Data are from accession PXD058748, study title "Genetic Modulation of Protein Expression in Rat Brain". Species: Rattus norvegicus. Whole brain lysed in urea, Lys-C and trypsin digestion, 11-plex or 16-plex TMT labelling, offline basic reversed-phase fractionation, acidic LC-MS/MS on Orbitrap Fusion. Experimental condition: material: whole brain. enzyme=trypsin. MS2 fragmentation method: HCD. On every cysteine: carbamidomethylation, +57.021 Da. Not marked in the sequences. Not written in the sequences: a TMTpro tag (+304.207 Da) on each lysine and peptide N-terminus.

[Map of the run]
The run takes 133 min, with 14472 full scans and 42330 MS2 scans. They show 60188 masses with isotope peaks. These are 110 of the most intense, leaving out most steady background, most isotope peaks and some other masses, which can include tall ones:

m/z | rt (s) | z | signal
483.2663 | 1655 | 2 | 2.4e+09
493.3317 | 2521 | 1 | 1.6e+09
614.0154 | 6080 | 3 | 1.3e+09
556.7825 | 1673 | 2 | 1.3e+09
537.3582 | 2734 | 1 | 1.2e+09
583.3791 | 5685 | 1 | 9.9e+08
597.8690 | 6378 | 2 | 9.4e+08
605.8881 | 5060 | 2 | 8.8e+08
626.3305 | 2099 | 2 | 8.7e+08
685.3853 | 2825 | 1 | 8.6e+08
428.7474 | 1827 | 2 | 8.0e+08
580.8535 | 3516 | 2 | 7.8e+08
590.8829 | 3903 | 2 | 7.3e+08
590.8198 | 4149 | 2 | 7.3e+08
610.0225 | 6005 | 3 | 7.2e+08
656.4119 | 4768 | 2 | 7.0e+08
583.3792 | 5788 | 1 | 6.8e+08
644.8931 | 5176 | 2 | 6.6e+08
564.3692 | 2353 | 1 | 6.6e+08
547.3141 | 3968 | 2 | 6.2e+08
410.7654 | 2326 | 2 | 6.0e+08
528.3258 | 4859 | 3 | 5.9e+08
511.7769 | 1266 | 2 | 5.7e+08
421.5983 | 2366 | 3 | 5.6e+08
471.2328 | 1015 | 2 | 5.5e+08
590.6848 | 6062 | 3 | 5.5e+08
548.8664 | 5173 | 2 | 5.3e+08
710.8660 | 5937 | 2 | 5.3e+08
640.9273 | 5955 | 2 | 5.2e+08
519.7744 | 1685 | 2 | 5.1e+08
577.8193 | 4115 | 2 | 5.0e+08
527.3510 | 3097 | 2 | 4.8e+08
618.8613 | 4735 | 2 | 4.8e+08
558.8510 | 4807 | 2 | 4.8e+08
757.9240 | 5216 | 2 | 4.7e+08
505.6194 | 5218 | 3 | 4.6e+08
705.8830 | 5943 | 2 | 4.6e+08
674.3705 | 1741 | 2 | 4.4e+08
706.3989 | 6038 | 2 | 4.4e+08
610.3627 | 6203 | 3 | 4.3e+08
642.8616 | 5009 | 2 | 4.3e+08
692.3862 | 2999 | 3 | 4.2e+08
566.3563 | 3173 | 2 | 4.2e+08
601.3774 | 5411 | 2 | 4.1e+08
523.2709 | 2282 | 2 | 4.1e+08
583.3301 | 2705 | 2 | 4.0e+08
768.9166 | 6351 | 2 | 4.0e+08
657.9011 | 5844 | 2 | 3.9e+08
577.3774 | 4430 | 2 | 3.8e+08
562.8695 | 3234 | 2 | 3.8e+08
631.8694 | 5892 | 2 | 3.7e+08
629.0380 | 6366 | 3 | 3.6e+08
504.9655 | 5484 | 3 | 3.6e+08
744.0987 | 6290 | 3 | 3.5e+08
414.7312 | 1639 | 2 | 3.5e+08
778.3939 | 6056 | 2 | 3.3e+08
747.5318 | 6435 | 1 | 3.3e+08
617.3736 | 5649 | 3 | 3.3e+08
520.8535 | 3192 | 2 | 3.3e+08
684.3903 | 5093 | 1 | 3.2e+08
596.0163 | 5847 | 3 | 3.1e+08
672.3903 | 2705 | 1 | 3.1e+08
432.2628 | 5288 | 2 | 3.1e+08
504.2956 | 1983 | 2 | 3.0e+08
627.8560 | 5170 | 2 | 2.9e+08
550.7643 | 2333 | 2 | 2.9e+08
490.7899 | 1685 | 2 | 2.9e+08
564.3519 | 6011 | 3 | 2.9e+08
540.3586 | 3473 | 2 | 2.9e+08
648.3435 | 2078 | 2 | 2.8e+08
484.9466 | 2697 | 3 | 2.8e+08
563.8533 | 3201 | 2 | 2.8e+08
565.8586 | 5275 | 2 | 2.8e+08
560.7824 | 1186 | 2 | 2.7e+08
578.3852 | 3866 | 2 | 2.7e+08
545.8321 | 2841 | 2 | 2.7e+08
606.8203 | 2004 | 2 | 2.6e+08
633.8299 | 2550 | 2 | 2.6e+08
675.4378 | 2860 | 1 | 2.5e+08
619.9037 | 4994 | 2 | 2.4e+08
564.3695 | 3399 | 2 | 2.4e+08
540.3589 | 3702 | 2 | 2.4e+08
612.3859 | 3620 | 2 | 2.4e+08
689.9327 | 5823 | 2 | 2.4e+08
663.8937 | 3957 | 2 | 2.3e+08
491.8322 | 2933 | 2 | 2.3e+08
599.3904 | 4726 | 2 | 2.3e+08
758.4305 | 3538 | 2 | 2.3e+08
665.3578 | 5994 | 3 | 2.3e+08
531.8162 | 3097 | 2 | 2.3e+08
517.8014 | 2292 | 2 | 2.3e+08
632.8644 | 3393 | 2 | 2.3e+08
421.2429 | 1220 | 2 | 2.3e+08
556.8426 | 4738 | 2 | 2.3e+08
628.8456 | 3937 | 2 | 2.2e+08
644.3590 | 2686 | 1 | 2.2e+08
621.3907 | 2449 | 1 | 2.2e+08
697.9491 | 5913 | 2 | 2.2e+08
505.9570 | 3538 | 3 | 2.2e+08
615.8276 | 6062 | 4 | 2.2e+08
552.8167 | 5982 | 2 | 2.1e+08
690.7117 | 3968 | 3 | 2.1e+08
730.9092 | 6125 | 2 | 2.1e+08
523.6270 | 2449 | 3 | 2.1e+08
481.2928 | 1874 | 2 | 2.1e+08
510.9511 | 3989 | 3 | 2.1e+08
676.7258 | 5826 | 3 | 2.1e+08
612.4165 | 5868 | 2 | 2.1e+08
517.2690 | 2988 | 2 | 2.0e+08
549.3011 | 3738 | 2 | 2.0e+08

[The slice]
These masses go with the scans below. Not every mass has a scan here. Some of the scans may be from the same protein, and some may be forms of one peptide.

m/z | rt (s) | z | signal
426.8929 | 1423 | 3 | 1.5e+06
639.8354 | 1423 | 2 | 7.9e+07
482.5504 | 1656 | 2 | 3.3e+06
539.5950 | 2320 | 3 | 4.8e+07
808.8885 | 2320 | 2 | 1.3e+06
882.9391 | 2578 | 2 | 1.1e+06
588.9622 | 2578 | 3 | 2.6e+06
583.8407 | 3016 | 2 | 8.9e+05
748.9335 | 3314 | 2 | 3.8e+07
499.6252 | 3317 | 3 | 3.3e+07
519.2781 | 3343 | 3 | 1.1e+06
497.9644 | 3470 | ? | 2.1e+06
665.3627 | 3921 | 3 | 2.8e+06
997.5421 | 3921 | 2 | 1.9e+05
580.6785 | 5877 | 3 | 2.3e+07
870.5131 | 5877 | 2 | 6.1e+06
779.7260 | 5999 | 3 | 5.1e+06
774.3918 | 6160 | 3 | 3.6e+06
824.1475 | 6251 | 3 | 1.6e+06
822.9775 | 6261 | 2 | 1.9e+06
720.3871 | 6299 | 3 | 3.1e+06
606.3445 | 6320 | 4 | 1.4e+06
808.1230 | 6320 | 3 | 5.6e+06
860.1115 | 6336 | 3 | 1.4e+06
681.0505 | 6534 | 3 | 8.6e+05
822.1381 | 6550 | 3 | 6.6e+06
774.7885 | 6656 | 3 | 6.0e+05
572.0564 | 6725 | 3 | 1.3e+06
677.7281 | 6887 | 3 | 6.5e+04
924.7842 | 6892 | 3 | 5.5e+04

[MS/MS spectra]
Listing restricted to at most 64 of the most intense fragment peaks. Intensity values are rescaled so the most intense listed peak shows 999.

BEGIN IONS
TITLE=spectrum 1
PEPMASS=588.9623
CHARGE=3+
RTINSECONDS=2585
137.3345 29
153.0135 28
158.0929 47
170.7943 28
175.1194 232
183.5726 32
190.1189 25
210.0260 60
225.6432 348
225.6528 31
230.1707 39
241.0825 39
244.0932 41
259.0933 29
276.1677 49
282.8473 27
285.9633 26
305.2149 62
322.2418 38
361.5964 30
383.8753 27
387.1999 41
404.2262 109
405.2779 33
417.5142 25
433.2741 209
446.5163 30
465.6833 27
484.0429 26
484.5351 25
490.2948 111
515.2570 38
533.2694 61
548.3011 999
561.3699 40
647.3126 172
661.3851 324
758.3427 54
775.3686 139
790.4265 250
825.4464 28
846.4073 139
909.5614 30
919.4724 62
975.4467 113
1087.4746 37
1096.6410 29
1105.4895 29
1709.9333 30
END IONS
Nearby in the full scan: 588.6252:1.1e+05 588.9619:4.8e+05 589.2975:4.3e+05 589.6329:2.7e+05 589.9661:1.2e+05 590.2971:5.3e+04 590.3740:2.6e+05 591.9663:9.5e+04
Explained peaks:
m/z 175.12: y1 +R
m/z 276.17: y2 +T
m/z 404.23: y3 +Q
m/z 533.27: y4 +E
m/z 647.31: y5 +N
m/z 775.37: y6 +Q
m/z 846.41: y7 +A
m/z 975.45: y8 +E
m/z 433.27: b1 +Q
m/z 548.30: b2 +D
m/z 661.39: b3 +L
m/z 790.43: b4 +E
m/z 919.47: b5 +E
m/z 158.09: y1-NH3
m/z 387.20: y3-NH3
m/z 515.26: y4-H2O
m/z 758.34: y6-NH3
m/z 1087.47: y9-NH3
m/z 405.28: a1
m/z 241.08: internal-EE-H2O
m/z 244.09: internal-NE
m/z 259.09: internal-EE
m/z 305.21: tag ion
Possible peptides:
- QDLEEAQNEQTR [99%]
Source protein: Kinesin-like protein KIF3C (Kif3c, O55165)

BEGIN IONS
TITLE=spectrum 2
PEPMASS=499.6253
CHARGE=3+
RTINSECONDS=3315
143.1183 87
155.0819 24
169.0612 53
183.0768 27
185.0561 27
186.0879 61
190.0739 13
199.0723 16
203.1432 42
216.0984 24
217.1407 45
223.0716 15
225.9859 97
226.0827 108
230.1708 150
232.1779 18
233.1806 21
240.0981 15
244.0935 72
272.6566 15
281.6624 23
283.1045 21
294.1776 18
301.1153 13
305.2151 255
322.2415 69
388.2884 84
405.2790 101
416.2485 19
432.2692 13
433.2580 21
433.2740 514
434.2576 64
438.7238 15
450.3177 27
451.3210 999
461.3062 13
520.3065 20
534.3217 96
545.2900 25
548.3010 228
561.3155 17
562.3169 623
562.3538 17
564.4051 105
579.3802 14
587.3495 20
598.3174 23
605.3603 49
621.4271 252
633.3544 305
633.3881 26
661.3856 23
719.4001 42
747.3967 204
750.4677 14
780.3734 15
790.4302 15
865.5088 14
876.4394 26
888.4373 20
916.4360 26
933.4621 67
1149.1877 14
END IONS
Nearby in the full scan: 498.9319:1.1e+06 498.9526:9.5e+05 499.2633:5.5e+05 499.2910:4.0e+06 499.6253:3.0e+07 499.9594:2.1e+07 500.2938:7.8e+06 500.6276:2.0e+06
Explained peaks:
m/z 451.32: y1 +K
m/z 564.41: y2 +L
m/z 621.43: y3 +G
m/z 750.47: y4 +E
m/z 433.27: b1 +Q
m/z 562.32: b2 +E
m/z 633.35: b3 +A
m/z 747.40: b4 +N
m/z 876.44: b5 +E
m/z 933.46: b6 +G
m/z 545.29: b2-NH3
m/z 916.44: b6-NH3
m/z 405.28: a1
m/z 534.32: a2
m/z 605.36: a3
m/z 719.40: a4
m/z 186.09: internal-AN
m/z 216.10: internal-NE-CO
m/z 226.08: internal-NE-H2O
m/z 244.09: internal-NE
m/z 283.10: internal-NEG-H2O
m/z 301.12: internal-NEG
m/z 305.22: tag ion
Possible peptides:
- QEANEGLK [99%]
Source protein: WD repeat-containing protein 7 (Wdr7, Q9ERH3)

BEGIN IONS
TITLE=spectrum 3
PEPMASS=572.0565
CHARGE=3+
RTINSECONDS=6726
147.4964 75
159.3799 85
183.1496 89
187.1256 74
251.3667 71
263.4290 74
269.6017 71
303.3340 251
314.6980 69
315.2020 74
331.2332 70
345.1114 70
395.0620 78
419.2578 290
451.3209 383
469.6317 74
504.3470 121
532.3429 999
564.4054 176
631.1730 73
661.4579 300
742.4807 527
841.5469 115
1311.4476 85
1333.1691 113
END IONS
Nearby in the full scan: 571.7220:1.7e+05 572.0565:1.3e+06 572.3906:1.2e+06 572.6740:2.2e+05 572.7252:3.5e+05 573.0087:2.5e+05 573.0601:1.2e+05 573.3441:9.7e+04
Explained peaks:
m/z 451.32: y1 +K
m/z 564.41: y2 +L
m/z 661.46: y3 +P
m/z 331.23: y3++
m/z 419.26: b1 +N
m/z 532.34: b2 +I
m/z 742.48: b4 +PI
m/z 841.55: b5 +V
m/z 504.35: a2
Possible peptides:
- NIPIVVLPLK [99%]
Source protein: Immunoglobulin superfamily member 3 (Igsf3, A0A0G2K7L2)

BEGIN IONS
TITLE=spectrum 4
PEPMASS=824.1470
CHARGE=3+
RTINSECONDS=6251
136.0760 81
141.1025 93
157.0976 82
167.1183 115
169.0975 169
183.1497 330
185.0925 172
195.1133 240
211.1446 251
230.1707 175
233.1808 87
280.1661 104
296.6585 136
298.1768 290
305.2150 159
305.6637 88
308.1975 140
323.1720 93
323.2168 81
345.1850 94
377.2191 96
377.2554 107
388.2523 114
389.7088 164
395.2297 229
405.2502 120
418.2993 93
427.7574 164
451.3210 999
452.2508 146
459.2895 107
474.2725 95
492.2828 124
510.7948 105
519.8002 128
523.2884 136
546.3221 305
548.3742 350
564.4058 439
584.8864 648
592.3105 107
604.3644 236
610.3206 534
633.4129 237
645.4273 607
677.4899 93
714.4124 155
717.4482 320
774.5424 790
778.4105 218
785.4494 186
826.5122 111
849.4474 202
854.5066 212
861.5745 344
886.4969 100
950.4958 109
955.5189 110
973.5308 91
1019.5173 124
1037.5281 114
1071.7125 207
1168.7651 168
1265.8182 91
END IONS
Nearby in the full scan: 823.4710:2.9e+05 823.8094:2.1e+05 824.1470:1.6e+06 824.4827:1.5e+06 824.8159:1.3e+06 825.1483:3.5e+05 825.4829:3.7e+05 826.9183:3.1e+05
Explained peaks:
m/z 451.32: y1 +K
m/z 564.41: y2 +I
m/z 677.49: y3 +I
m/z 774.54: y4 +P
m/z 861.57: y5 +S
m/z 1071.71: y7 +PI
m/z 1168.77: y8 +P
m/z 584.89: y8++
m/z 1265.82: y9 +P
m/z 633.41: y9++
m/z 452.25: b1 +M(ox)
m/z 523.29: b2 +A
m/z 610.32: b3 +S
m/z 778.41: b5 +PA
m/z 849.45: b6 +A
m/z 950.50: b7 +T
m/z 1037.53: b8 +S
m/z 459.29: b2-CH4SO
m/z 546.32: b3-CH4SO
m/z 592.31: b3-H2O
m/z 714.41: b5-CH4SO
m/z 785.45: b6-CH4SO
m/z 886.50: b7-CH4SO
m/z 973.53: b8-CH4SO
m/z 1019.52: b8-H2O
m/z 141.10: internal-PA-CO
m/z 157.10: internal-SP-CO
m/z 167.12: internal-PP-CO
m/z 169.10: internal-PA
m/z 183.15: internal-PI-CO
m/z 185.09: internal-SP
m/z 195.11: internal-PP
m/z 211.14: internal-PI
m/z 280.17: internal-PIS-H2O
m/z 298.18: internal-PIS
m/z 308.20: internal-PPI
m/z 395.23: internal-PPIS
m/z 405.25: internal-PPPI
m/z 492.28: internal-PPPIS
m/z 305.22: tag ion
Possible peptides:
- M(ox)ASPAATSPAPPPISPIIK [99%]
Source protein: Cdc42 effector protein 1 (Cdc42ep1, A1A5P0)

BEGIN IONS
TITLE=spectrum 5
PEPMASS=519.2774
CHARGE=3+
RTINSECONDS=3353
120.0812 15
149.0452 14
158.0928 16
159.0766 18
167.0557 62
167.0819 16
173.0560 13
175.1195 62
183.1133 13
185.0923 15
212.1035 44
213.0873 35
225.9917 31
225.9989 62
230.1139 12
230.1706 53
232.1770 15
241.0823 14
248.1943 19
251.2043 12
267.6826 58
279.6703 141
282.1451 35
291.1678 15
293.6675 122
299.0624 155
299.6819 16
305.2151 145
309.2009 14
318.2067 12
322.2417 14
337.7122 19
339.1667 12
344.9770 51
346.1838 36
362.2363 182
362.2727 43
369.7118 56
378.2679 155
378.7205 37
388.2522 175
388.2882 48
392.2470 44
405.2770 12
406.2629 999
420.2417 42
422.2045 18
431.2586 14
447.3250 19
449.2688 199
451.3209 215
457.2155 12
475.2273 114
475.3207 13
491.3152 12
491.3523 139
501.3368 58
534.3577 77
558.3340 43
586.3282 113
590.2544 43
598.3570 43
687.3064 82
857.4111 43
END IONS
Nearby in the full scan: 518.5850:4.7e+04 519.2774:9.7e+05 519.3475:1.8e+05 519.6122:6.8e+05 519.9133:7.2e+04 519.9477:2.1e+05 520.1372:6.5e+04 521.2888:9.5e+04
Explained peaks:
m/z 175.12: y1 +R
m/z 346.18: y3 +GN
m/z 475.23: y4 +E
m/z 590.25: y5 +D
m/z 687.31: y6 +P
m/z 857.41: y8 +GL
m/z 392.25: b1 +S
m/z 449.27: b2 +G
m/z 586.33: b3 +H
m/z 293.67: b3++
m/z 378.72: b5++ +LG
m/z 158.09: y1-NH3
m/z 457.22: y4-H2O
m/z 431.26: b2-H2O
m/z 369.71: b5-H2O++
m/z 558.33: a3
m/z 305.22: tag ion
Possible peptides:
- SGHLGLPDEGNR [99%]
Source protein: Secretogranin-2 (Scg2, P10362)

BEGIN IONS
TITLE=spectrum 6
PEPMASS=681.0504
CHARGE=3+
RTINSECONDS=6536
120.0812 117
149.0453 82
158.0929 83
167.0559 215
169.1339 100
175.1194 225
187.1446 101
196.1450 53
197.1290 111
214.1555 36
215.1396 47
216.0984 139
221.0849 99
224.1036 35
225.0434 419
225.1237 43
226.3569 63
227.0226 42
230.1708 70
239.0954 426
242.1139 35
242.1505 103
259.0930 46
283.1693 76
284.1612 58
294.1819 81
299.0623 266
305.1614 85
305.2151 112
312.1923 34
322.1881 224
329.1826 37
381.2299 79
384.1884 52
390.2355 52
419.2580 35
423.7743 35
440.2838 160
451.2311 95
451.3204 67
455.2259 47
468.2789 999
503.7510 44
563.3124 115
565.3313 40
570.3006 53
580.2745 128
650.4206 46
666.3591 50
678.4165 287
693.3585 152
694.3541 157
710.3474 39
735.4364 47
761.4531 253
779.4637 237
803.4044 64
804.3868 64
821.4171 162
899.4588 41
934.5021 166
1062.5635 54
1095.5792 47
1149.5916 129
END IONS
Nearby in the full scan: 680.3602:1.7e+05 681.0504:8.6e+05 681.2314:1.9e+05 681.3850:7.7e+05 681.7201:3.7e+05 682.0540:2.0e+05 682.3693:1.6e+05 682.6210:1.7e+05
Explained peaks:
m/z 175.12: y1 +R
m/z 322.19: y2 +F
m/z 451.23: y3 +E
m/z 580.27: y4 +E
m/z 693.36: y5 +I
m/z 821.42: y6 +Q
m/z 934.50: y7 +L
m/z 1062.56: y8 +Q
m/z 1149.59: y9 +S
m/z 468.28: b1 +Y
m/z 565.33: b2 +P
m/z 678.42: b3 +L
m/z 779.46: b4 +T
m/z 158.09: y1-NH3
m/z 305.16: y2-NH3
m/z 803.40: y6-H2O
m/z 804.39: y6-NH3
m/z 761.45: b4-H2O
m/z 440.28: a1
m/z 650.42: a3
m/z 187.14: internal-LT-CO
m/z 197.13: internal-LT-H2O
m/z 214.16: internal-QL-CO
m/z 215.14: internal-LT
m/z 216.10: internal-SQ
m/z 242.15: internal-QL
m/z 259.09: internal-EE
m/z 294.18: internal-PLT-H2O
m/z 312.19: internal-PLT
m/z 329.18: internal-ISQ
m/z 120.08: immonium F
m/z 305.22: tag ion
Possible peptides:
- YPLTISQLQIEEFR [99%]
Source protein: Carbonic anhydrase-related protein (Ca8, Q5PPN4)

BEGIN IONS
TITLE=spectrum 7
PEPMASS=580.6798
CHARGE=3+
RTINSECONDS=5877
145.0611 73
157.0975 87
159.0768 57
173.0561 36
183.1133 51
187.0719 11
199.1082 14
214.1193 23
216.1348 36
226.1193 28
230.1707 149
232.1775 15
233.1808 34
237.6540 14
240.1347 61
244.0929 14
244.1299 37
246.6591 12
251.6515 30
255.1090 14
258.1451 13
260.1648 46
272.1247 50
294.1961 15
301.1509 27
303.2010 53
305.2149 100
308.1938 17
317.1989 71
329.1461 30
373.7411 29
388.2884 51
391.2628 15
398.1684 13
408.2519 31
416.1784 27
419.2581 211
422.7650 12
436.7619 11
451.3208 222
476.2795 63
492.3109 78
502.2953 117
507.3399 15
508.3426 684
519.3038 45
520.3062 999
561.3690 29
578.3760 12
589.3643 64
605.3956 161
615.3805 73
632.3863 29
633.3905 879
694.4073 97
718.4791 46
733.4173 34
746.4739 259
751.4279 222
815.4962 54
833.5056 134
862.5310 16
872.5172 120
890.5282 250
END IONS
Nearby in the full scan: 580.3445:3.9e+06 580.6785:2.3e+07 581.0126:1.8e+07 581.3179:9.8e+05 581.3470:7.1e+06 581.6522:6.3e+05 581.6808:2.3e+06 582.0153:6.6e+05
Explained peaks:
m/z 451.32: y1 +K
m/z 508.34: y2 +G
m/z 694.41: y4 +DA
m/z 751.43: y5 +G
m/z 419.26: b1 +N
m/z 520.31: b2 +T
m/z 633.39: b3 +L
m/z 746.47: b4 +L
m/z 833.51: b5 +S
m/z 890.53: b6 +G
m/z 561.37: y3-H2O
m/z 733.42: y5-H2O
m/z 502.30: b2-H2O
m/z 615.38: b3-H2O
m/z 815.50: b5-H2O
m/z 872.52: b6-H2O
m/z 391.26: a1
m/z 492.31: a2
m/z 605.40: a3
m/z 718.48: a4
m/z 862.53: a6
m/z 145.06: internal-SG
m/z 157.10: internal-GV
m/z 159.08: internal-DA-CO
m/z 173.06: internal-GD
m/z 187.07: internal-DA
m/z 214.12: internal-GVG
m/z 226.12: internal-SGV-H2O
m/z 240.13: internal-LSG-H2O
m/z 244.09: internal-GDA
m/z 244.13: internal-SGV
m/z 258.15: internal-LSG
m/z 272.12: internal-VGD
m/z 301.15: internal-SGVG
m/z 329.15: internal-GVGD
m/z 305.21: tag ion
Possible peptides:
- NTLLSGVGDAGK [99%]
Source protein: MAP7 domain-containing protein 2 (Map7d2, D4A4L4)

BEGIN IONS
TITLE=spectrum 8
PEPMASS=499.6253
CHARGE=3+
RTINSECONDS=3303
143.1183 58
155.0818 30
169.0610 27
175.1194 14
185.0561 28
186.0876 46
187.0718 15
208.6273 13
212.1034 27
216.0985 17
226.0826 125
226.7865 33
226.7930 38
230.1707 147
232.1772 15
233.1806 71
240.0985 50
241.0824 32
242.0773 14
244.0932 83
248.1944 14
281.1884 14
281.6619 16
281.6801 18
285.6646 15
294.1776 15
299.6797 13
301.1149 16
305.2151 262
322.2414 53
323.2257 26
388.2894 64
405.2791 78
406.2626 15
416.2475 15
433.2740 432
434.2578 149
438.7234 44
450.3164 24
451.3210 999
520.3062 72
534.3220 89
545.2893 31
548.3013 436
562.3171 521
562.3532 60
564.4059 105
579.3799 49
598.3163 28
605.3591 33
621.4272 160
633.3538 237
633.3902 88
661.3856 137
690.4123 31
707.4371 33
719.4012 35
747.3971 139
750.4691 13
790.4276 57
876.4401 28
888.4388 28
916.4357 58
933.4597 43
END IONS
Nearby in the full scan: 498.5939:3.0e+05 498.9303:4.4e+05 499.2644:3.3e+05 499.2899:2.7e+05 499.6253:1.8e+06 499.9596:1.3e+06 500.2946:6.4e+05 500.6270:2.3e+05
Same precursor as scan 2 and at about the same time. Shared peaks include scan 2's b3, b4, b5, b6, y1, y2, y3 and y4.
Explained peaks:
m/z 451.32: y1 +K
m/z 564.41: y2 +L
m/z 621.43: y3 +G
m/z 750.47: y4 +E
m/z 433.27: b1 +Q
m/z 562.32: b2 +E
m/z 633.35: b3 +A
m/z 747.40: b4 +N
m/z 876.44: b5 +E
m/z 933.46: b6 +G
m/z 545.29: b2-NH3
m/z 916.44: b6-NH3
m/z 405.28: a1
m/z 534.32: a2
m/z 605.36: a3
m/z 719.40: a4
m/z 169.06: internal-EG-H2O
m/z 186.09: internal-AN
m/z 187.07: internal-EG
m/z 216.10: internal-NE-CO
m/z 226.08: internal-NE-H2O
m/z 244.09: internal-NE
m/z 301.11: internal-NEG
m/z 305.22: tag ion
Possible peptides:
- QEANEGLK [99%]
Source protein: WD repeat-containing protein 7 (Wdr7, Q9ERH3)

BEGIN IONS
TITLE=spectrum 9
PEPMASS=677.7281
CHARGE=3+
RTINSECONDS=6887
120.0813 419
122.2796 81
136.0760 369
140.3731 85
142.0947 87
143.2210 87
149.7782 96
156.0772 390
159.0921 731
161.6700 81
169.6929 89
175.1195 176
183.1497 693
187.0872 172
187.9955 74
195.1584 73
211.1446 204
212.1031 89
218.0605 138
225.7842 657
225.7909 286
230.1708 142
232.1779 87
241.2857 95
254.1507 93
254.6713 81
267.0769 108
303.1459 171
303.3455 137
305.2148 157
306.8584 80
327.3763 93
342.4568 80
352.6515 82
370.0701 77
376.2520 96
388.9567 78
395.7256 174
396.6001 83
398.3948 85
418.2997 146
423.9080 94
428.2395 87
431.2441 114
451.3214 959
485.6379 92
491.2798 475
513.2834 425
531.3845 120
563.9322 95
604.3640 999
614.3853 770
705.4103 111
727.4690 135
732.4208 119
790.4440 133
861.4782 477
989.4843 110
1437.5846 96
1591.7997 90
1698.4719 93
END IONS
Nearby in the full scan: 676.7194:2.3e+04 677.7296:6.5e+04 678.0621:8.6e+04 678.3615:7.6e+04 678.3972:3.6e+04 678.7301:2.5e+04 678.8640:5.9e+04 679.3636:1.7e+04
Explained peaks:
m/z 451.32: y1 +K
m/z 614.39: y2 +Y
m/z 727.47: y3 +L
m/z 376.25: b1 +A
m/z 491.28: b2 +D
m/z 604.36: b3 +I
m/z 790.44: b4 +W
m/z 861.48: b5 +A
m/z 218.06: internal-GC
m/z 136.08: immonium Y
m/z 159.09: immonium W
m/z 305.21: tag ion
Possible peptides:
- ADIWALGCLLYK [99%]
Source protein: AP2-associated protein kinase 1 (Aak1, P0C1X8)

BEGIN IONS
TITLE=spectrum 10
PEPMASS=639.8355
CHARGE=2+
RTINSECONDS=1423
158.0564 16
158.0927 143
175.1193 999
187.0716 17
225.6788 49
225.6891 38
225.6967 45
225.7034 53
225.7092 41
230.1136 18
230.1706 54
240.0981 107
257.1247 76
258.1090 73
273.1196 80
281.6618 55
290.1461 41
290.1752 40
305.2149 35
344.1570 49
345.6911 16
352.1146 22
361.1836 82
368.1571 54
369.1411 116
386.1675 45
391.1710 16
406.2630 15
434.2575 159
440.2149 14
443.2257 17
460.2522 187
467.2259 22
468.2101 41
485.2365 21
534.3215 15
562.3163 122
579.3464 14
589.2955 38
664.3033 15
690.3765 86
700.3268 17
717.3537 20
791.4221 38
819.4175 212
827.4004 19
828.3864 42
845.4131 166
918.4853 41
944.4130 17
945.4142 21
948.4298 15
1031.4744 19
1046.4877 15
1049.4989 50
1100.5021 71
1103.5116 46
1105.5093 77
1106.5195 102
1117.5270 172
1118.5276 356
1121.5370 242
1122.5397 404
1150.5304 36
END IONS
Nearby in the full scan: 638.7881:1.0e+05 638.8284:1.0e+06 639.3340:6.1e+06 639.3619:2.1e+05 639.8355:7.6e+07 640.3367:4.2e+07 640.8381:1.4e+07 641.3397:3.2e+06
Explained peaks:
m/z 175.12: y1 +R
m/z 290.15: y2 +D
m/z 361.18: y3 +A
m/z 460.25: y4 +V
m/z 589.30: y5 +E
m/z 717.35: y6 +Q
m/z 845.41: y7 +Q
m/z 434.26: b1 +E
m/z 562.32: b2 +Q
m/z 690.38: b3 +Q
m/z 819.42: b4 +E
m/z 918.49: b5 +V
m/z 158.09: y1-NH3
m/z 273.12: y2-NH3
m/z 344.16: y3-NH3
m/z 443.23: y4-NH3
m/z 700.33: y6-NH3
m/z 827.40: y7-H2O
m/z 828.39: y7-NH3
m/z 406.26: a1
m/z 534.32: a2
m/z 791.42: a4
m/z 187.07: internal-AD
m/z 230.11: internal-QE-CO
m/z 240.10: internal-QE-H2O
m/z 257.12: internal-QQ
m/z 258.11: internal-QE
m/z 368.16: internal-QQE-H2O
m/z 386.17: internal-QQE
m/z 485.24: internal-QQEV
m/z 305.21: tag ion
Possible peptides:
- EQQEVADR [99%]
Source protein: Serine hydrolase RBBP9 (Rbbp9, O88350)

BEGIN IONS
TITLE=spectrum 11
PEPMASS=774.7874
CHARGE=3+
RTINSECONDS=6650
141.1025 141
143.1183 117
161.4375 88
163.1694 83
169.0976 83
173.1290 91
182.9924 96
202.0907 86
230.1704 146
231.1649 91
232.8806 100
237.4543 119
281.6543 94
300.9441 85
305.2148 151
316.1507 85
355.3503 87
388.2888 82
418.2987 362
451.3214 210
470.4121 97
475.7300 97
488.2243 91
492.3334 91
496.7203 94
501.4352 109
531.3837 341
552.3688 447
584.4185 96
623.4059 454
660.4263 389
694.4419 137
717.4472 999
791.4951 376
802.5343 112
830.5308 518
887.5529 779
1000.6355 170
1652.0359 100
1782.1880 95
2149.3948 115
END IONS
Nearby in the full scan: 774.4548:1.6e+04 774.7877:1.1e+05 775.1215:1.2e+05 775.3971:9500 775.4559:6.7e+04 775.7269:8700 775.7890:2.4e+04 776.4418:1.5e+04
Explained peaks:
m/z 451.32: y1 +K
m/z 552.37: y2 +T
m/z 623.41: y3 +A
m/z 694.44: y4 +A
m/z 791.50: y5 +P
m/z 418.30: b1 +L
m/z 531.38: b2 +L
m/z 660.43: b3 +E
m/z 717.45: b4 +G
m/z 830.53: b5 +I
m/z 887.55: b6 +G
m/z 1000.64: b7 +L
m/z 802.53: a5
m/z 141.10: internal-PA-CO
m/z 169.10: internal-PA
m/z 316.15: internal-SLD
m/z 305.21: tag ion
Possible peptides:
- LLEGIGLESLDSPAATK [99%]
Source protein: DnaJ heat shock protein family (Hsp40) member C13 (Dnajc13, A0A8I6AFJ7)

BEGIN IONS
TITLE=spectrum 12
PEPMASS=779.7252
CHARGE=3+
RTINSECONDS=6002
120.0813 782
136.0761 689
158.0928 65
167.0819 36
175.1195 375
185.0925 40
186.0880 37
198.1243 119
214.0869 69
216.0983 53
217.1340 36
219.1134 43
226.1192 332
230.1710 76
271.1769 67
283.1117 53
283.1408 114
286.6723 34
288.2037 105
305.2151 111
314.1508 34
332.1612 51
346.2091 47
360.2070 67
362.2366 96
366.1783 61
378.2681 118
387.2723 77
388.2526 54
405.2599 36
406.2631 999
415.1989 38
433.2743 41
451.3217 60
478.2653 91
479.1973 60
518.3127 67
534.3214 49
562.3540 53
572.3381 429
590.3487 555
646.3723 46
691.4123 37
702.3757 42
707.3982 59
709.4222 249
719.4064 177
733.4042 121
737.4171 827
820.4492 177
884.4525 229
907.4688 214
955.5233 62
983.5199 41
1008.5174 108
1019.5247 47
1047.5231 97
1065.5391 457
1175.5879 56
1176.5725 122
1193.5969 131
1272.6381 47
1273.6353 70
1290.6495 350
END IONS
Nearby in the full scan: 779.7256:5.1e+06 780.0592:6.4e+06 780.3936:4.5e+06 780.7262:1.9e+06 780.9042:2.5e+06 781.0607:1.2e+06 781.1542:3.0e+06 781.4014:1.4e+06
Explained peaks:
m/z 175.12: y1 +R
m/z 288.20: y2 +L
m/z 387.27: y3 +V
m/z 518.31: y4 +M
m/z 646.37: y5 +Q
m/z 733.40: y6 +S
m/z 907.47: y8 +SS
m/z 1008.52: y9 +T
m/z 1065.54: y10 +G
m/z 1193.60: y11 +Q
m/z 1290.65: y12 +P
m/z 406.26: b1 +T
m/z 590.35: b3 +PS
m/z 737.42: b4 +F
m/z 884.45: b5 +M(ox)
m/z 1047.52: b6 +Y
m/z 1272.64: b8 +PQ
m/z 158.09: y1-NH3
m/z 271.18: y2-NH3
m/z 1175.59: y11-H2O
m/z 1176.57: y11-NH3
m/z 1273.64: y12-NH3
m/z 572.34: b3-H2O
m/z 719.41: b4-H2O
m/z 820.45: b5-CH4SO
m/z 983.52: b6-CH4SO
m/z 378.27: a1
m/z 562.35: a3
m/z 709.42: a4
m/z 1019.52: a6
m/z 167.08: internal-PS-H2O
m/z 185.09: internal-PS
m/z 186.09: internal-QG
m/z 198.12: internal-PQ-CO
m/z 216.10: internal-SQ
m/z 226.12: internal-PQ
m/z 283.14: internal-PQG
m/z 314.15: internal-PSF-H2O
m/z 332.16: internal-PSF
m/z 479.20: internal-PSFM(ox)
m/z 120.08: immonium F
m/z 136.08: immonium Y
m/z 305.22: tag ion
Possible peptides:
- TPSFM(ox)YPQGTSSSQMVLR [99%]
Source protein: Isoform 2 of Neurofascin (Nfasc, P97685-2) (or a close relative)

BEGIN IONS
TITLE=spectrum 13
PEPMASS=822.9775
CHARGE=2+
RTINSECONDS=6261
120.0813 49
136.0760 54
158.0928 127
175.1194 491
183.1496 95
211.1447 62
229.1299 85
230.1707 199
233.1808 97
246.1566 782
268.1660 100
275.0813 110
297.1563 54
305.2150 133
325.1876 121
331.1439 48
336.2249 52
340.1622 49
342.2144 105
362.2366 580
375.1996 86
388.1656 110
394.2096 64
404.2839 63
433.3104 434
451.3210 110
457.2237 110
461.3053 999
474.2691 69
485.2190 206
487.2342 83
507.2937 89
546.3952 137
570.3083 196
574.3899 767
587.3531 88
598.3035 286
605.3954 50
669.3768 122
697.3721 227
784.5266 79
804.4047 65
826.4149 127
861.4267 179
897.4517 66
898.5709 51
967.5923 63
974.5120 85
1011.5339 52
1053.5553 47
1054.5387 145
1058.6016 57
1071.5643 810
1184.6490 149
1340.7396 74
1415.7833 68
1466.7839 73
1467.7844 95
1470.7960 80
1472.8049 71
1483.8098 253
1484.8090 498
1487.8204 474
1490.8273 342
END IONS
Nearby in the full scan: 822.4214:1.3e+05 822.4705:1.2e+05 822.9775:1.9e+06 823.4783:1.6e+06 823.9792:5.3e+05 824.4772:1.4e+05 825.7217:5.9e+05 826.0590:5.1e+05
Explained peaks:
m/z 175.12: y1 +R
m/z 246.16: y2 +A
m/z 375.20: y3 +E
m/z 474.27: y4 +V
m/z 587.35: y5 +L
m/z 804.40: y7 +GC
m/z 861.43: y8 +G
m/z 974.51: y9 +L
m/z 1071.56: y10 +P
m/z 1184.65: y11 +I
m/z 362.24: b1 +G
m/z 461.31: b2 +V
m/z 574.39: b3 +I
m/z 784.53: b5 +PL
m/z 898.57: b7 +GG
m/z 1058.60: b8 +C
m/z 158.09: y1-NH3
m/z 229.13: y2-NH3
m/z 1053.56: y10-H2O
m/z 1054.54: y10-NH3
m/z 433.31: a2
m/z 546.40: a3
m/z 183.15: internal-IP-CO
m/z 211.14: internal-IP
m/z 268.17: internal-PLG
m/z 275.08: internal-GGC
m/z 325.19: internal-PLGG
m/z 331.14: internal-GCL
m/z 388.17: internal-LGGC
m/z 485.22: internal-PLGGC
m/z 598.30: internal-PLGGCL
m/z 305.22: tag ion
Possible peptides:
- GVIPLGGCLVEAR [99%]
Source protein: Pleckstrin homology domain-containing family D member 1 (Plekhd1, B1WBU8)

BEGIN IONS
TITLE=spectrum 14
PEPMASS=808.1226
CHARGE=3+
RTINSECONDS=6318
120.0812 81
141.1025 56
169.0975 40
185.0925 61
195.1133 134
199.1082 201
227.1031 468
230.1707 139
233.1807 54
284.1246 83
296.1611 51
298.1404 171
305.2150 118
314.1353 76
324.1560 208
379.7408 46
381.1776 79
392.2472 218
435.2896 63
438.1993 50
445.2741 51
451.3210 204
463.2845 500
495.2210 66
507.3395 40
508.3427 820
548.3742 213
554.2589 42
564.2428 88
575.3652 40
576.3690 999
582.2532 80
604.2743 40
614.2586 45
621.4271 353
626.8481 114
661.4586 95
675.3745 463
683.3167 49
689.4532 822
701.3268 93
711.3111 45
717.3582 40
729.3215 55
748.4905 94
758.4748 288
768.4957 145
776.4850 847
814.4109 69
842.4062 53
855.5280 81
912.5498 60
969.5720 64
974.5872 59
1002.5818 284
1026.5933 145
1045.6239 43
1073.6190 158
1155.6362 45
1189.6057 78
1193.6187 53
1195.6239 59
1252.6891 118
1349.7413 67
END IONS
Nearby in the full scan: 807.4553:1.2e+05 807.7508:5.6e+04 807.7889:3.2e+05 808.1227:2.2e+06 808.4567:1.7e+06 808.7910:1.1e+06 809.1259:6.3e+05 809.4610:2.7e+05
Explained peaks:
m/z 451.32: y1 +K
m/z 508.34: y2 +G
m/z 621.43: y3 +L
m/z 768.50: y4 +F
m/z 855.53: y5 +S
m/z 912.55: y6 +G
m/z 969.57: y7 +G
m/z 1026.59: y8 +G
m/z 1155.64: y9 +E
m/z 1252.69: y10 +P
m/z 626.85: y10++
m/z 1349.74: y11 +P
m/z 675.37: y11++
m/z 392.25: b1 +S
m/z 463.28: b2 +A
m/z 576.37: b3 +L
m/z 689.45: b4 +L
m/z 776.49: b5 +S
m/z 1002.58: b7 +PE
m/z 1073.62: b8 +A
m/z 445.27: b2-H2O
m/z 758.47: b5-H2O
m/z 435.29: a2
m/z 548.37: a3
m/z 661.46: a4
m/z 748.49: a5
m/z 974.59: a7
m/z 1045.62: a8
m/z 141.10: internal-AP-CO
m/z 169.10: internal-AP
m/z 185.09: internal-SP
m/z 195.11: internal-PP
m/z 199.11: internal-PE-CO
m/z 227.10: internal-PE
m/z 284.12: internal-PEG
m/z 298.14: internal-PEA
m/z 314.14: internal-SPE
m/z 324.16: internal-PPE
m/z 381.18: internal-PPEG
m/z 438.20: internal-PPEGG
m/z 495.22: internal-PPEGGG
m/z 120.08: immonium F
m/z 305.22: tag ion
Possible peptides:
- SALLSPEAPPEGGGSFLGK [99%]
Source protein: Endonuclease domain containing 1 (Endod1, D3ZIP8)

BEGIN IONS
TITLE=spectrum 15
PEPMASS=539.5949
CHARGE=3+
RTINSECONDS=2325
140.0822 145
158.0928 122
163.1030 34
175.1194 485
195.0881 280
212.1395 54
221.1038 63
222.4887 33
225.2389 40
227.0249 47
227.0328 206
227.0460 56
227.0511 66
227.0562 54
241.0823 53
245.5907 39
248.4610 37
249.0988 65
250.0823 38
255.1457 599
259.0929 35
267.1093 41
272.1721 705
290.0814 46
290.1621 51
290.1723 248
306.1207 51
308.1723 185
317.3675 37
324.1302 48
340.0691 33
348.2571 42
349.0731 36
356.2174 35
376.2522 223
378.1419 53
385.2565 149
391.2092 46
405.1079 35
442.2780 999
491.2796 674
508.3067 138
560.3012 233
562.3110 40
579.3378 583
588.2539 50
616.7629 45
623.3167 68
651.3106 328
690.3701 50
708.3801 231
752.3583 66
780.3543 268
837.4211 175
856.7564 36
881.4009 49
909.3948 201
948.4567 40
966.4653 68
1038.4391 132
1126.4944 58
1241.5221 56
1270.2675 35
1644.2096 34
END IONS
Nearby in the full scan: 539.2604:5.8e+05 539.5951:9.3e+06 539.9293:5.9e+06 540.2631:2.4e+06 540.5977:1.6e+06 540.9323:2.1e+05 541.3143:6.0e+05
Explained peaks:
m/z 175.12: y1 +R
m/z 272.17: y2 +P
m/z 385.26: y3 +I
m/z 442.28: y4 +G
m/z 579.34: y5 +H
m/z 290.17: y5++
m/z 708.38: y6 +E
m/z 837.42: y7 +E
m/z 966.47: y8 +E
m/z 1126.49: y9 +C
m/z 1241.52: y10 +D
m/z 376.25: b1 +A
m/z 491.28: b2 +D
m/z 651.31: b3 +C
m/z 780.35: b4 +E
m/z 909.39: b5 +E
m/z 1038.44: b6 +E
m/z 588.25: b7++ +H
m/z 616.76: b8++ +G
m/z 158.09: y1-NH3
m/z 255.15: y2-NH3
m/z 562.31: y5-NH3
m/z 690.37: y6-H2O
m/z 948.46: y8-H2O
m/z 348.26: a1
m/z 623.32: a3
m/z 752.36: a4
m/z 881.40: a5
m/z 195.09: internal-HG
m/z 241.08: internal-EE-H2O
m/z 249.10: internal-EH-H2O
m/z 259.09: internal-EE
m/z 267.11: internal-EH
m/z 290.08: internal-CE
m/z 306.12: internal-EHG-H2O
m/z 308.17: internal-HGI
m/z 324.13: internal-EHG
m/z 405.11: internal-DCE
Possible peptides:
- ADCEEEHGIPR [99%]
Source protein: inorganic diphosphatase (Ppa2, D4A830)

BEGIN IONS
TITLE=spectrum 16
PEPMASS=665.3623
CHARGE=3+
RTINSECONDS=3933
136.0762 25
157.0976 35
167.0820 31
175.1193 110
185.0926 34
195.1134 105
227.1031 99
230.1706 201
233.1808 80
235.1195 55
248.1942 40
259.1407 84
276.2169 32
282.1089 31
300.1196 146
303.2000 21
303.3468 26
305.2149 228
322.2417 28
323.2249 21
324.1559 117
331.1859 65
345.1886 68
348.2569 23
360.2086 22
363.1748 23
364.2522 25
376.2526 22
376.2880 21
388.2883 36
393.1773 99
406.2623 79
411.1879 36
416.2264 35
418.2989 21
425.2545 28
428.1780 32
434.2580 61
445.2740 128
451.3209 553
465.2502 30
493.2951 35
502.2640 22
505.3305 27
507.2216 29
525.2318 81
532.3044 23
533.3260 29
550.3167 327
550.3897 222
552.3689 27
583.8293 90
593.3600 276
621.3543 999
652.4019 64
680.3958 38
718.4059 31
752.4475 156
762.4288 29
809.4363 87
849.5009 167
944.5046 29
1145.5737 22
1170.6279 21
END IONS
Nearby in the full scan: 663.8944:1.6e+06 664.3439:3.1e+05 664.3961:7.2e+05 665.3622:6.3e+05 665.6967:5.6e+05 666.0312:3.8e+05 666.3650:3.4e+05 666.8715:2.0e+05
Explained peaks:
m/z 451.32: y1 +K
m/z 550.39: y2 +V
m/z 752.45: y4 +SD
m/z 849.50: y5 +P
m/z 425.25: y5++
m/z 406.26: b1 +T
m/z 493.30: b2 +S
m/z 550.32: b3 +G
m/z 621.35: b4 +A
m/z 718.41: b5 +P
m/z 944.50: b7 +PE
m/z 1145.57: b9 +SN
m/z 532.30: b3-H2O
m/z 593.36: a4
m/z 157.10: internal-PS-CO
m/z 167.08: internal-PS-H2O
m/z 185.09: internal-PS
m/z 195.11: internal-PP
m/z 227.10: internal-PE
m/z 282.11: internal-PSD-H2O
m/z 300.12: internal-PSD
m/z 324.16: internal-PPE
m/z 411.19: internal-PPES
m/z 428.18: internal-PESN
m/z 525.23: internal-PPESN
m/z 305.21: tag ion
Possible peptides:
- TSGAPPESNPSDVK [99%]
Source protein: Isoform 2 of Neurofascin (Nfasc, P97685-2) (or a close relative)

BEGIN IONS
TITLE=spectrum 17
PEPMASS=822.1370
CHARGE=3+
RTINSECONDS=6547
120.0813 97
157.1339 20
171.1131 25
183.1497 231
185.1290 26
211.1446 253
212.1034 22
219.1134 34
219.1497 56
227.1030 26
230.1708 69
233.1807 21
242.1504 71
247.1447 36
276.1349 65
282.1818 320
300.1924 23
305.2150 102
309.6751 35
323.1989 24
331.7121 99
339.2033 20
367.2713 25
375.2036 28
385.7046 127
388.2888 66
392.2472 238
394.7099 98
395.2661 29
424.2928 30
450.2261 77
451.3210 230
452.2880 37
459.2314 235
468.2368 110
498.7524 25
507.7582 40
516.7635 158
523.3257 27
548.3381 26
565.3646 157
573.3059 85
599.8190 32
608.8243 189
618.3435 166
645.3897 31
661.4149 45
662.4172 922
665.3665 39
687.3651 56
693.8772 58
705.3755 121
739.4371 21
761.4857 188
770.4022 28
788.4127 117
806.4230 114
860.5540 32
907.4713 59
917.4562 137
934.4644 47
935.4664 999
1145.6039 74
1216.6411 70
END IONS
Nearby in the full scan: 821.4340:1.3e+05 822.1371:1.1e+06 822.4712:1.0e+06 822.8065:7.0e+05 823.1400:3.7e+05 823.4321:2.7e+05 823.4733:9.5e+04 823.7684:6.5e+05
Explained peaks:
m/z 451.32: y1 +K
m/z 565.36: y2 +N
m/z 662.42: y3 +P
m/z 331.71: y3++
m/z 761.49: y4 +V
m/z 860.55: y5 +V
m/z 392.25: b1 +S
m/z 618.34: b3 +PE
m/z 705.38: b4 +S
m/z 806.42: b5 +T
m/z 935.47: b6 +E
m/z 1145.60: b8 +PL
m/z 1216.64: b9 +A
m/z 548.34: y2-NH3
m/z 645.39: y3-NH3
m/z 323.20: y3-NH3++
m/z 687.37: b4-H2O
m/z 788.41: b5-H2O
m/z 917.46: b6-H2O
m/z 907.47: a6
m/z 157.13: internal-LA-CO
m/z 171.11: internal-LG
m/z 183.15: internal-PL-CO
m/z 185.13: internal-LA
m/z 211.14: internal-PL
m/z 212.10: internal-PN
m/z 219.11: internal-AF
m/z 219.15: internal-FV-CO
m/z 227.10: internal-PE
m/z 242.15: internal-ALG
m/z 247.14: internal-FV
m/z 276.13: internal-GAF
m/z 282.18: internal-PLA
m/z 375.20: internal-GAFV
m/z 395.27: internal-PLAL
m/z 452.29: internal-PLALG
m/z 523.33: internal-PLALGA
m/z 120.08: immonium F
m/z 305.22: tag ion
Possible peptides:
- SPESTEPLALGAFVVPNK [99%]
Source protein: Exo/endonuclease G (Exog, A0ABK0LY75)

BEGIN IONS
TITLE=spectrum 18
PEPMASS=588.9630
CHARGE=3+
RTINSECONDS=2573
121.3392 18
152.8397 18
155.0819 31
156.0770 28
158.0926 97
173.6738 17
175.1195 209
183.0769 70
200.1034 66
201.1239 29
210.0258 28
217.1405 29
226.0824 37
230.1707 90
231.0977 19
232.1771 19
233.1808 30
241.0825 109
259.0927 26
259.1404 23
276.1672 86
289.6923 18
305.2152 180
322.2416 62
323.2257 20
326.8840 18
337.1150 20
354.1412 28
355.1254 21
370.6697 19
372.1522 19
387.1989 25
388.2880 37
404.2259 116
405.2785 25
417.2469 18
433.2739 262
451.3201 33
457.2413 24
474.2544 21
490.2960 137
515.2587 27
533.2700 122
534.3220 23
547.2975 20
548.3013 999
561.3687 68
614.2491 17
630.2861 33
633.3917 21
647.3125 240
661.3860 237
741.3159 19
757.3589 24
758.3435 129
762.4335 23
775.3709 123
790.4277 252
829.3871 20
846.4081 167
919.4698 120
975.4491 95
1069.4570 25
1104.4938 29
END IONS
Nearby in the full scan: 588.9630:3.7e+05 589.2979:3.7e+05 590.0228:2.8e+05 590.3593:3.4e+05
The same precursor as scan 1 and at about the same time. Shared peaks include that scan's y1, y2, y3, y4, y5, y6, y7 and y8.
Explained peaks:
m/z 175.12: y1 +R
m/z 276.17: y2 +T
m/z 404.23: y3 +Q
m/z 533.27: y4 +E
m/z 647.31: y5 +N
m/z 775.37: y6 +Q
m/z 846.41: y7 +A
m/z 975.45: y8 +E
m/z 1104.49: y9 +E
m/z 433.27: b1 +Q
m/z 548.30: b2 +D
m/z 661.39: b3 +L
m/z 790.43: b4 +E
m/z 919.47: b5 +E
m/z 158.09: y1-NH3
m/z 259.14: y2-NH3
m/z 387.20: y3-NH3
m/z 515.26: y4-H2O
m/z 630.29: y5-NH3
m/z 757.36: y6-H2O
m/z 758.34: y6-NH3
m/z 829.39: y7-NH3
m/z 405.28: a1
m/z 633.39: a3
m/z 762.43: a4
m/z 200.10: internal-AQ
m/z 231.10: internal-EE-CO
m/z 241.08: internal-EE-H2O
m/z 259.09: internal-EE
m/z 354.14: internal-QNE-H2O
m/z 372.15: internal-QNE
m/z 305.22: tag ion
Possible peptides:
- QDLEEAQNEQTR [99%]
Source protein: Kinesin-like protein KIF3C (Kif3c, O55165)

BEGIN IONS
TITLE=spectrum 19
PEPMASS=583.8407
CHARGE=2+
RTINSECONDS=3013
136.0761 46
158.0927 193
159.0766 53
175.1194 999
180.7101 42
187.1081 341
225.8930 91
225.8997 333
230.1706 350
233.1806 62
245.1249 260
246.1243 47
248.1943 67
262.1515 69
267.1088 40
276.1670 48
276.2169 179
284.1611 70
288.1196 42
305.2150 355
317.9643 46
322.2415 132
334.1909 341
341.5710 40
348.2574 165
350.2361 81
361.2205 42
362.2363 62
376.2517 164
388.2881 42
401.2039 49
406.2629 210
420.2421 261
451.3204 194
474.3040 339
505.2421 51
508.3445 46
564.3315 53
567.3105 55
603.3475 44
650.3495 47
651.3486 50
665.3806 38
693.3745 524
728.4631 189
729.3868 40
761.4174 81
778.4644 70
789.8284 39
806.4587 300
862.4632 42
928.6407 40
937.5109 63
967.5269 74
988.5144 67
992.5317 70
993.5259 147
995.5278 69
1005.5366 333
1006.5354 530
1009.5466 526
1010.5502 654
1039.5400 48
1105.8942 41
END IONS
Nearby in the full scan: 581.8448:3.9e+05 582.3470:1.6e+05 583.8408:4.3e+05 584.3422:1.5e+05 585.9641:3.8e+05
Explained peaks:
m/z 175.12: y1 +R
m/z 262.15: y2 +S
m/z 361.22: y3 +V
m/z 474.30: y4 +L
m/z 603.35: y5 +E
m/z 761.42: y7 +GT
m/z 406.26: b1 +T
m/z 564.33: b3 +GT
m/z 693.37: b4 +E
m/z 806.46: b5 +L
m/z 158.09: y1-NH3
m/z 245.12: y2-NH3
m/z 665.38: a4
m/z 778.46: a5
m/z 288.12: internal-GTE
m/z 401.20: internal-GTEL
m/z 305.22: tag ion
Possible peptides:
- TGTELVSR [99%]
Source protein: CBFA2/RUNX1 partner transcriptional co-repressor 2 (Cbfa2t2, A0ABK0M6K1)

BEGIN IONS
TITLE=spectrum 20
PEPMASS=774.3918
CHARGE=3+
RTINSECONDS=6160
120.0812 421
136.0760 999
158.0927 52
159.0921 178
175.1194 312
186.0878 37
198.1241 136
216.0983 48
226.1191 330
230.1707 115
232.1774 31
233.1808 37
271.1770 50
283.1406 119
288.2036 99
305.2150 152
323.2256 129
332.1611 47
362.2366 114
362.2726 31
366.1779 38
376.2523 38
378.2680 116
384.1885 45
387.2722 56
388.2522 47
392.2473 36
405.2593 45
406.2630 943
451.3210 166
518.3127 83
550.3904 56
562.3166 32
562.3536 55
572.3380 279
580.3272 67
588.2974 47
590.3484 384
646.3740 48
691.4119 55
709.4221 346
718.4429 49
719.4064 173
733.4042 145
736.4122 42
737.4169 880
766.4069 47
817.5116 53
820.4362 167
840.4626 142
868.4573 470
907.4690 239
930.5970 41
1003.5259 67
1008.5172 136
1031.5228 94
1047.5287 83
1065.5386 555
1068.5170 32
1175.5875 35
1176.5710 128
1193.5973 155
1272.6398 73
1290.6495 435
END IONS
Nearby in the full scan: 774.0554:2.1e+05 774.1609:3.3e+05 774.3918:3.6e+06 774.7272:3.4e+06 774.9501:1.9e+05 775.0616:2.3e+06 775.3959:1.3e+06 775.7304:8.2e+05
Against scan 12, the neutral mass is about 16.00 Da lighter. Shared peaks include scan 12's y4, y5, y6, y8, y9, y10, y11 and y12. Moved by the same mass: that scan's b5 to 868.46, b6 to 1031.52.
Explained peaks:
m/z 175.12: y1 +R
m/z 288.20: y2 +L
m/z 387.27: y3 +V
m/z 518.31: y4 +M
m/z 646.37: y5 +Q
m/z 733.40: y6 +S
m/z 820.44: y7 +S
m/z 907.47: y8 +S
m/z 1008.52: y9 +T
m/z 1065.54: y10 +G
m/z 1193.60: y11 +Q
m/z 1290.65: y12 +P
m/z 406.26: b1 +T
m/z 590.35: b3 +PS
m/z 737.42: b4 +F
m/z 868.46: b5 +M
m/z 1031.52: b6 +Y
m/z 158.09: y1-NH3
m/z 271.18: y2-NH3
m/z 1047.53: y10-H2O
m/z 1175.59: y11-H2O
m/z 1176.57: y11-NH3
m/z 588.30: y11-H2O++
m/z 1272.64: y12-H2O
m/z 572.34: b3-H2O
m/z 719.41: b4-H2O
m/z 378.27: a1
m/z 562.35: a3
m/z 709.42: a4
m/z 840.46: a5
m/z 1003.53: a6
m/z 186.09: internal-QG
m/z 198.12: internal-PQ-CO
m/z 216.10: internal-SQ
m/z 226.12: internal-PQ
m/z 283.14: internal-PQG
m/z 332.16: internal-PSF
m/z 384.19: internal-PQGT
m/z 120.08: immonium F
m/z 136.08: immonium Y
m/z 305.22: tag ion
Possible peptides:
- TPSFMYPQGTSSSQMVLR [99%]
Source protein: Isoform 2 of Neurofascin (Nfasc, P97685-2) (or a close relative)

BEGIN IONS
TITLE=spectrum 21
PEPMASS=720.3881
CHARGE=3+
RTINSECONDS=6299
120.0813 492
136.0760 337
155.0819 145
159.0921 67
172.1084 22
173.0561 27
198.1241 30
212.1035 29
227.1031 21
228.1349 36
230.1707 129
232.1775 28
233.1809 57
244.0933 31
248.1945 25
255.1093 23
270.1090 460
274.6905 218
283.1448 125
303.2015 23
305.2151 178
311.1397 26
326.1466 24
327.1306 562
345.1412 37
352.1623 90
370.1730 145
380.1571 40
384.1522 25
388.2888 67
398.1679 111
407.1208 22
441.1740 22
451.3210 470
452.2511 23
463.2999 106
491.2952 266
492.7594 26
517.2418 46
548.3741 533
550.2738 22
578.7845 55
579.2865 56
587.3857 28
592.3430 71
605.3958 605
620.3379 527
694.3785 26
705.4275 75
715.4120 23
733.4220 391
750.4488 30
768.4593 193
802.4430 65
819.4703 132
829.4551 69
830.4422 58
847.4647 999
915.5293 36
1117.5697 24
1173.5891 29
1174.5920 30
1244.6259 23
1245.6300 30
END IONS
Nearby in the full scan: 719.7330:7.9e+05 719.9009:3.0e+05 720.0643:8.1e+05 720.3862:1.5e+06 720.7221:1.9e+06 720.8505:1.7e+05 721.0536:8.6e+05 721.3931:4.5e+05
Explained peaks:
m/z 451.32: y1 +K
m/z 548.37: y2 +P
m/z 274.69: y2++
m/z 605.40: y3 +G
m/z 303.20: y3++
m/z 768.46: y4 +Y
m/z 915.53: y5 +F
m/z 491.30: b1 +W
m/z 620.34: b2 +E
m/z 733.42: b3 +L
m/z 847.46: b4 +N
m/z 1173.59: b8
m/z 1244.63: b9 +A
m/z 587.39: y3-H2O
m/z 750.45: y4-H2O
m/z 715.41: b3-H2O
m/z 829.46: b4-H2O
m/z 830.44: b4-NH3
m/z 463.30: a1
m/z 592.34: a2
m/z 705.43: a3
m/z 819.47: a4
m/z 155.08: internal-PG
m/z 173.06: internal-GD
m/z 212.10: internal-NP
m/z 228.13: internal-LN
m/z 244.09: internal-DGA
m/z 270.11: internal-PGD
m/z 283.14: internal-FY-CO
m/z 311.14: internal-FY
m/z 327.13: internal-PGDG
m/z 384.15: internal-NPGD
m/z 398.17: internal-PGDGA
m/z 120.08: immonium F
m/z 136.08: immonium Y
m/z 159.09: immonium W
m/z 305.22: tag ion
m/z 1174.59: b8 M+1
m/z 1245.63: b9 M+1
Possible peptides:
- WELNPGDGAFYGPK [99%]
Source protein: Threonine--tRNA ligase 1, cytoplasmic (Tars1, Q5XHY5)

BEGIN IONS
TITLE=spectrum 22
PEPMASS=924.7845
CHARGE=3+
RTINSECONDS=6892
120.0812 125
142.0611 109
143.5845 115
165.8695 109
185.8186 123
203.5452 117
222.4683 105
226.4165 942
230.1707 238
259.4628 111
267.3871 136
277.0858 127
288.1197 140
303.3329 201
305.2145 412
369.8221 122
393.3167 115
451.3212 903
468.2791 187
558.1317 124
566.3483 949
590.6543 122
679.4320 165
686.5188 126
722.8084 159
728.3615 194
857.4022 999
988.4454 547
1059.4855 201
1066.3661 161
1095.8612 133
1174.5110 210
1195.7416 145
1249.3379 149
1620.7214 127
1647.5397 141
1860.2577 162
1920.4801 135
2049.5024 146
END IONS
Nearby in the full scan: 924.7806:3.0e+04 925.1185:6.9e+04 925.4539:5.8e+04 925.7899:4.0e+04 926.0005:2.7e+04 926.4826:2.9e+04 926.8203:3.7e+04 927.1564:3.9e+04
Explained peaks:
m/z 451.32: y1 +K
m/z 566.35: y2 +D
m/z 679.43: y3 +L
m/z 468.28: b1 +Y
m/z 728.36: b3 +ME
m/z 857.40: b4 +E
m/z 988.45: b5 +M
m/z 1059.49: b6 +A
m/z 1174.51: b7 +D
m/z 277.09: internal-EM(ox)
m/z 288.12: internal-ADT
m/z 305.21: tag ion
Possible peptides:
- YMEEMADTADAIEM(ox)ATLDK [99%]
Source protein: Dynactin subunit 1 (Dctn1, P28023)

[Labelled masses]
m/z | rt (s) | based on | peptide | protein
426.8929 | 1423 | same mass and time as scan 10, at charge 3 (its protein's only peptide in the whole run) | EQQEVADR | Rbbp9 (rests on one peptide)
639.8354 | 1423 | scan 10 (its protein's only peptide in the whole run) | EQQEVADR | Rbbp9 (rests on one peptide)
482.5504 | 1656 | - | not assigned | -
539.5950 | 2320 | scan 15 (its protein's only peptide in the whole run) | ADCEEEHGIPR | Ppa2 (rests on one peptide)
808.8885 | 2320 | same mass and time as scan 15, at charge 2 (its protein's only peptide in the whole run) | ADCEEEHGIPR | Ppa2 (rests on one peptide)
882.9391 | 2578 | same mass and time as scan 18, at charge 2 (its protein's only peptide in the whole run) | QDLEEAQNEQTR | Kif3c (rests on one peptide)
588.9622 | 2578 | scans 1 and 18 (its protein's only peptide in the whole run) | QDLEEAQNEQTR | Kif3c (rests on one peptide)
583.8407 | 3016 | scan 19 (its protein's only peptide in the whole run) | TGTELVSR | Cbfa2t2 (rests on one peptide)
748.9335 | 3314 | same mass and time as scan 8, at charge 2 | QEANEGLK | Wdr7
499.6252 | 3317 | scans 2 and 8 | QEANEGLK | Wdr7
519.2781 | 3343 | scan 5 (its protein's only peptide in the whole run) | SGHLGLPDEGNR | Scg2 (rests on one peptide)
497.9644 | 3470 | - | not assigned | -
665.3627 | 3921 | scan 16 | TSGAPPESNPSDVK | Nfasc (or a close relative)
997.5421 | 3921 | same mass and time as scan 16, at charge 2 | TSGAPPESNPSDVK | Nfasc (or a close relative)
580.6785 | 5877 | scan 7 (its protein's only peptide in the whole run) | NTLLSGVGDAGK | Map7d2 (rests on one peptide)
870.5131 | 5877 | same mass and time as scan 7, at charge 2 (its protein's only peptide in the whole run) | NTLLSGVGDAGK | Map7d2 (rests on one peptide)
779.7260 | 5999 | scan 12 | TPSFM(ox)YPQGTSSSQMVLR | Nfasc (or a close relative)
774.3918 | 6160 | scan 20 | TPSFMYPQGTSSSQMVLR | Nfasc (or a close relative)
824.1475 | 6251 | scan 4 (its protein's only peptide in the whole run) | M(ox)ASPAATSPAPPPISPIIK | Cdc42ep1 (rests on one peptide)
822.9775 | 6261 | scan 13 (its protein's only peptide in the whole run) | GVIPLGGCLVEAR | Plekhd1 (rests on one peptide)
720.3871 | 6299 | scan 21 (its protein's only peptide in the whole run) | WELNPGDGAFYGPK | Tars1 (rests on one peptide)
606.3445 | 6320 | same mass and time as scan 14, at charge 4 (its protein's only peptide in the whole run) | SALLSPEAPPEGGGSFLGK | Endod1 (rests on one peptide)
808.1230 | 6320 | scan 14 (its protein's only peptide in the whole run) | SALLSPEAPPEGGGSFLGK | Endod1 (rests on one peptide)
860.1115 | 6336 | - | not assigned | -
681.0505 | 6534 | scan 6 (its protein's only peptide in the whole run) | YPLTISQLQIEEFR | Ca8 (rests on one peptide)
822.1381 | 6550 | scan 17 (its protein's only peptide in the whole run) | SPESTEPLALGAFVVPNK | Exog (rests on one peptide)
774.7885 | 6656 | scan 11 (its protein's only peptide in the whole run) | LLEGIGLESLDSPAATK | Dnajc13 (rests on one peptide)
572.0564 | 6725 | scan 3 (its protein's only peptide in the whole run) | NIPIVVLPLK | Igsf3 (rests on one peptide)
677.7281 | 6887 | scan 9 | ADIWALGCLLYK | Aak1
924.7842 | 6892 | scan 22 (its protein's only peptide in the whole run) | YMEEMADTADAIEM(ox)ATLDK | Dctn1 (rests on one peptide)

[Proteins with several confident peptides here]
- Scans 12, 16 and 20: 2 peptides of Isoform 2 of Neurofascin (Nfasc, P97685-2). These scans cover residues 254-271 and 733-746 of its 1189 residues. Each could also come from a close relative.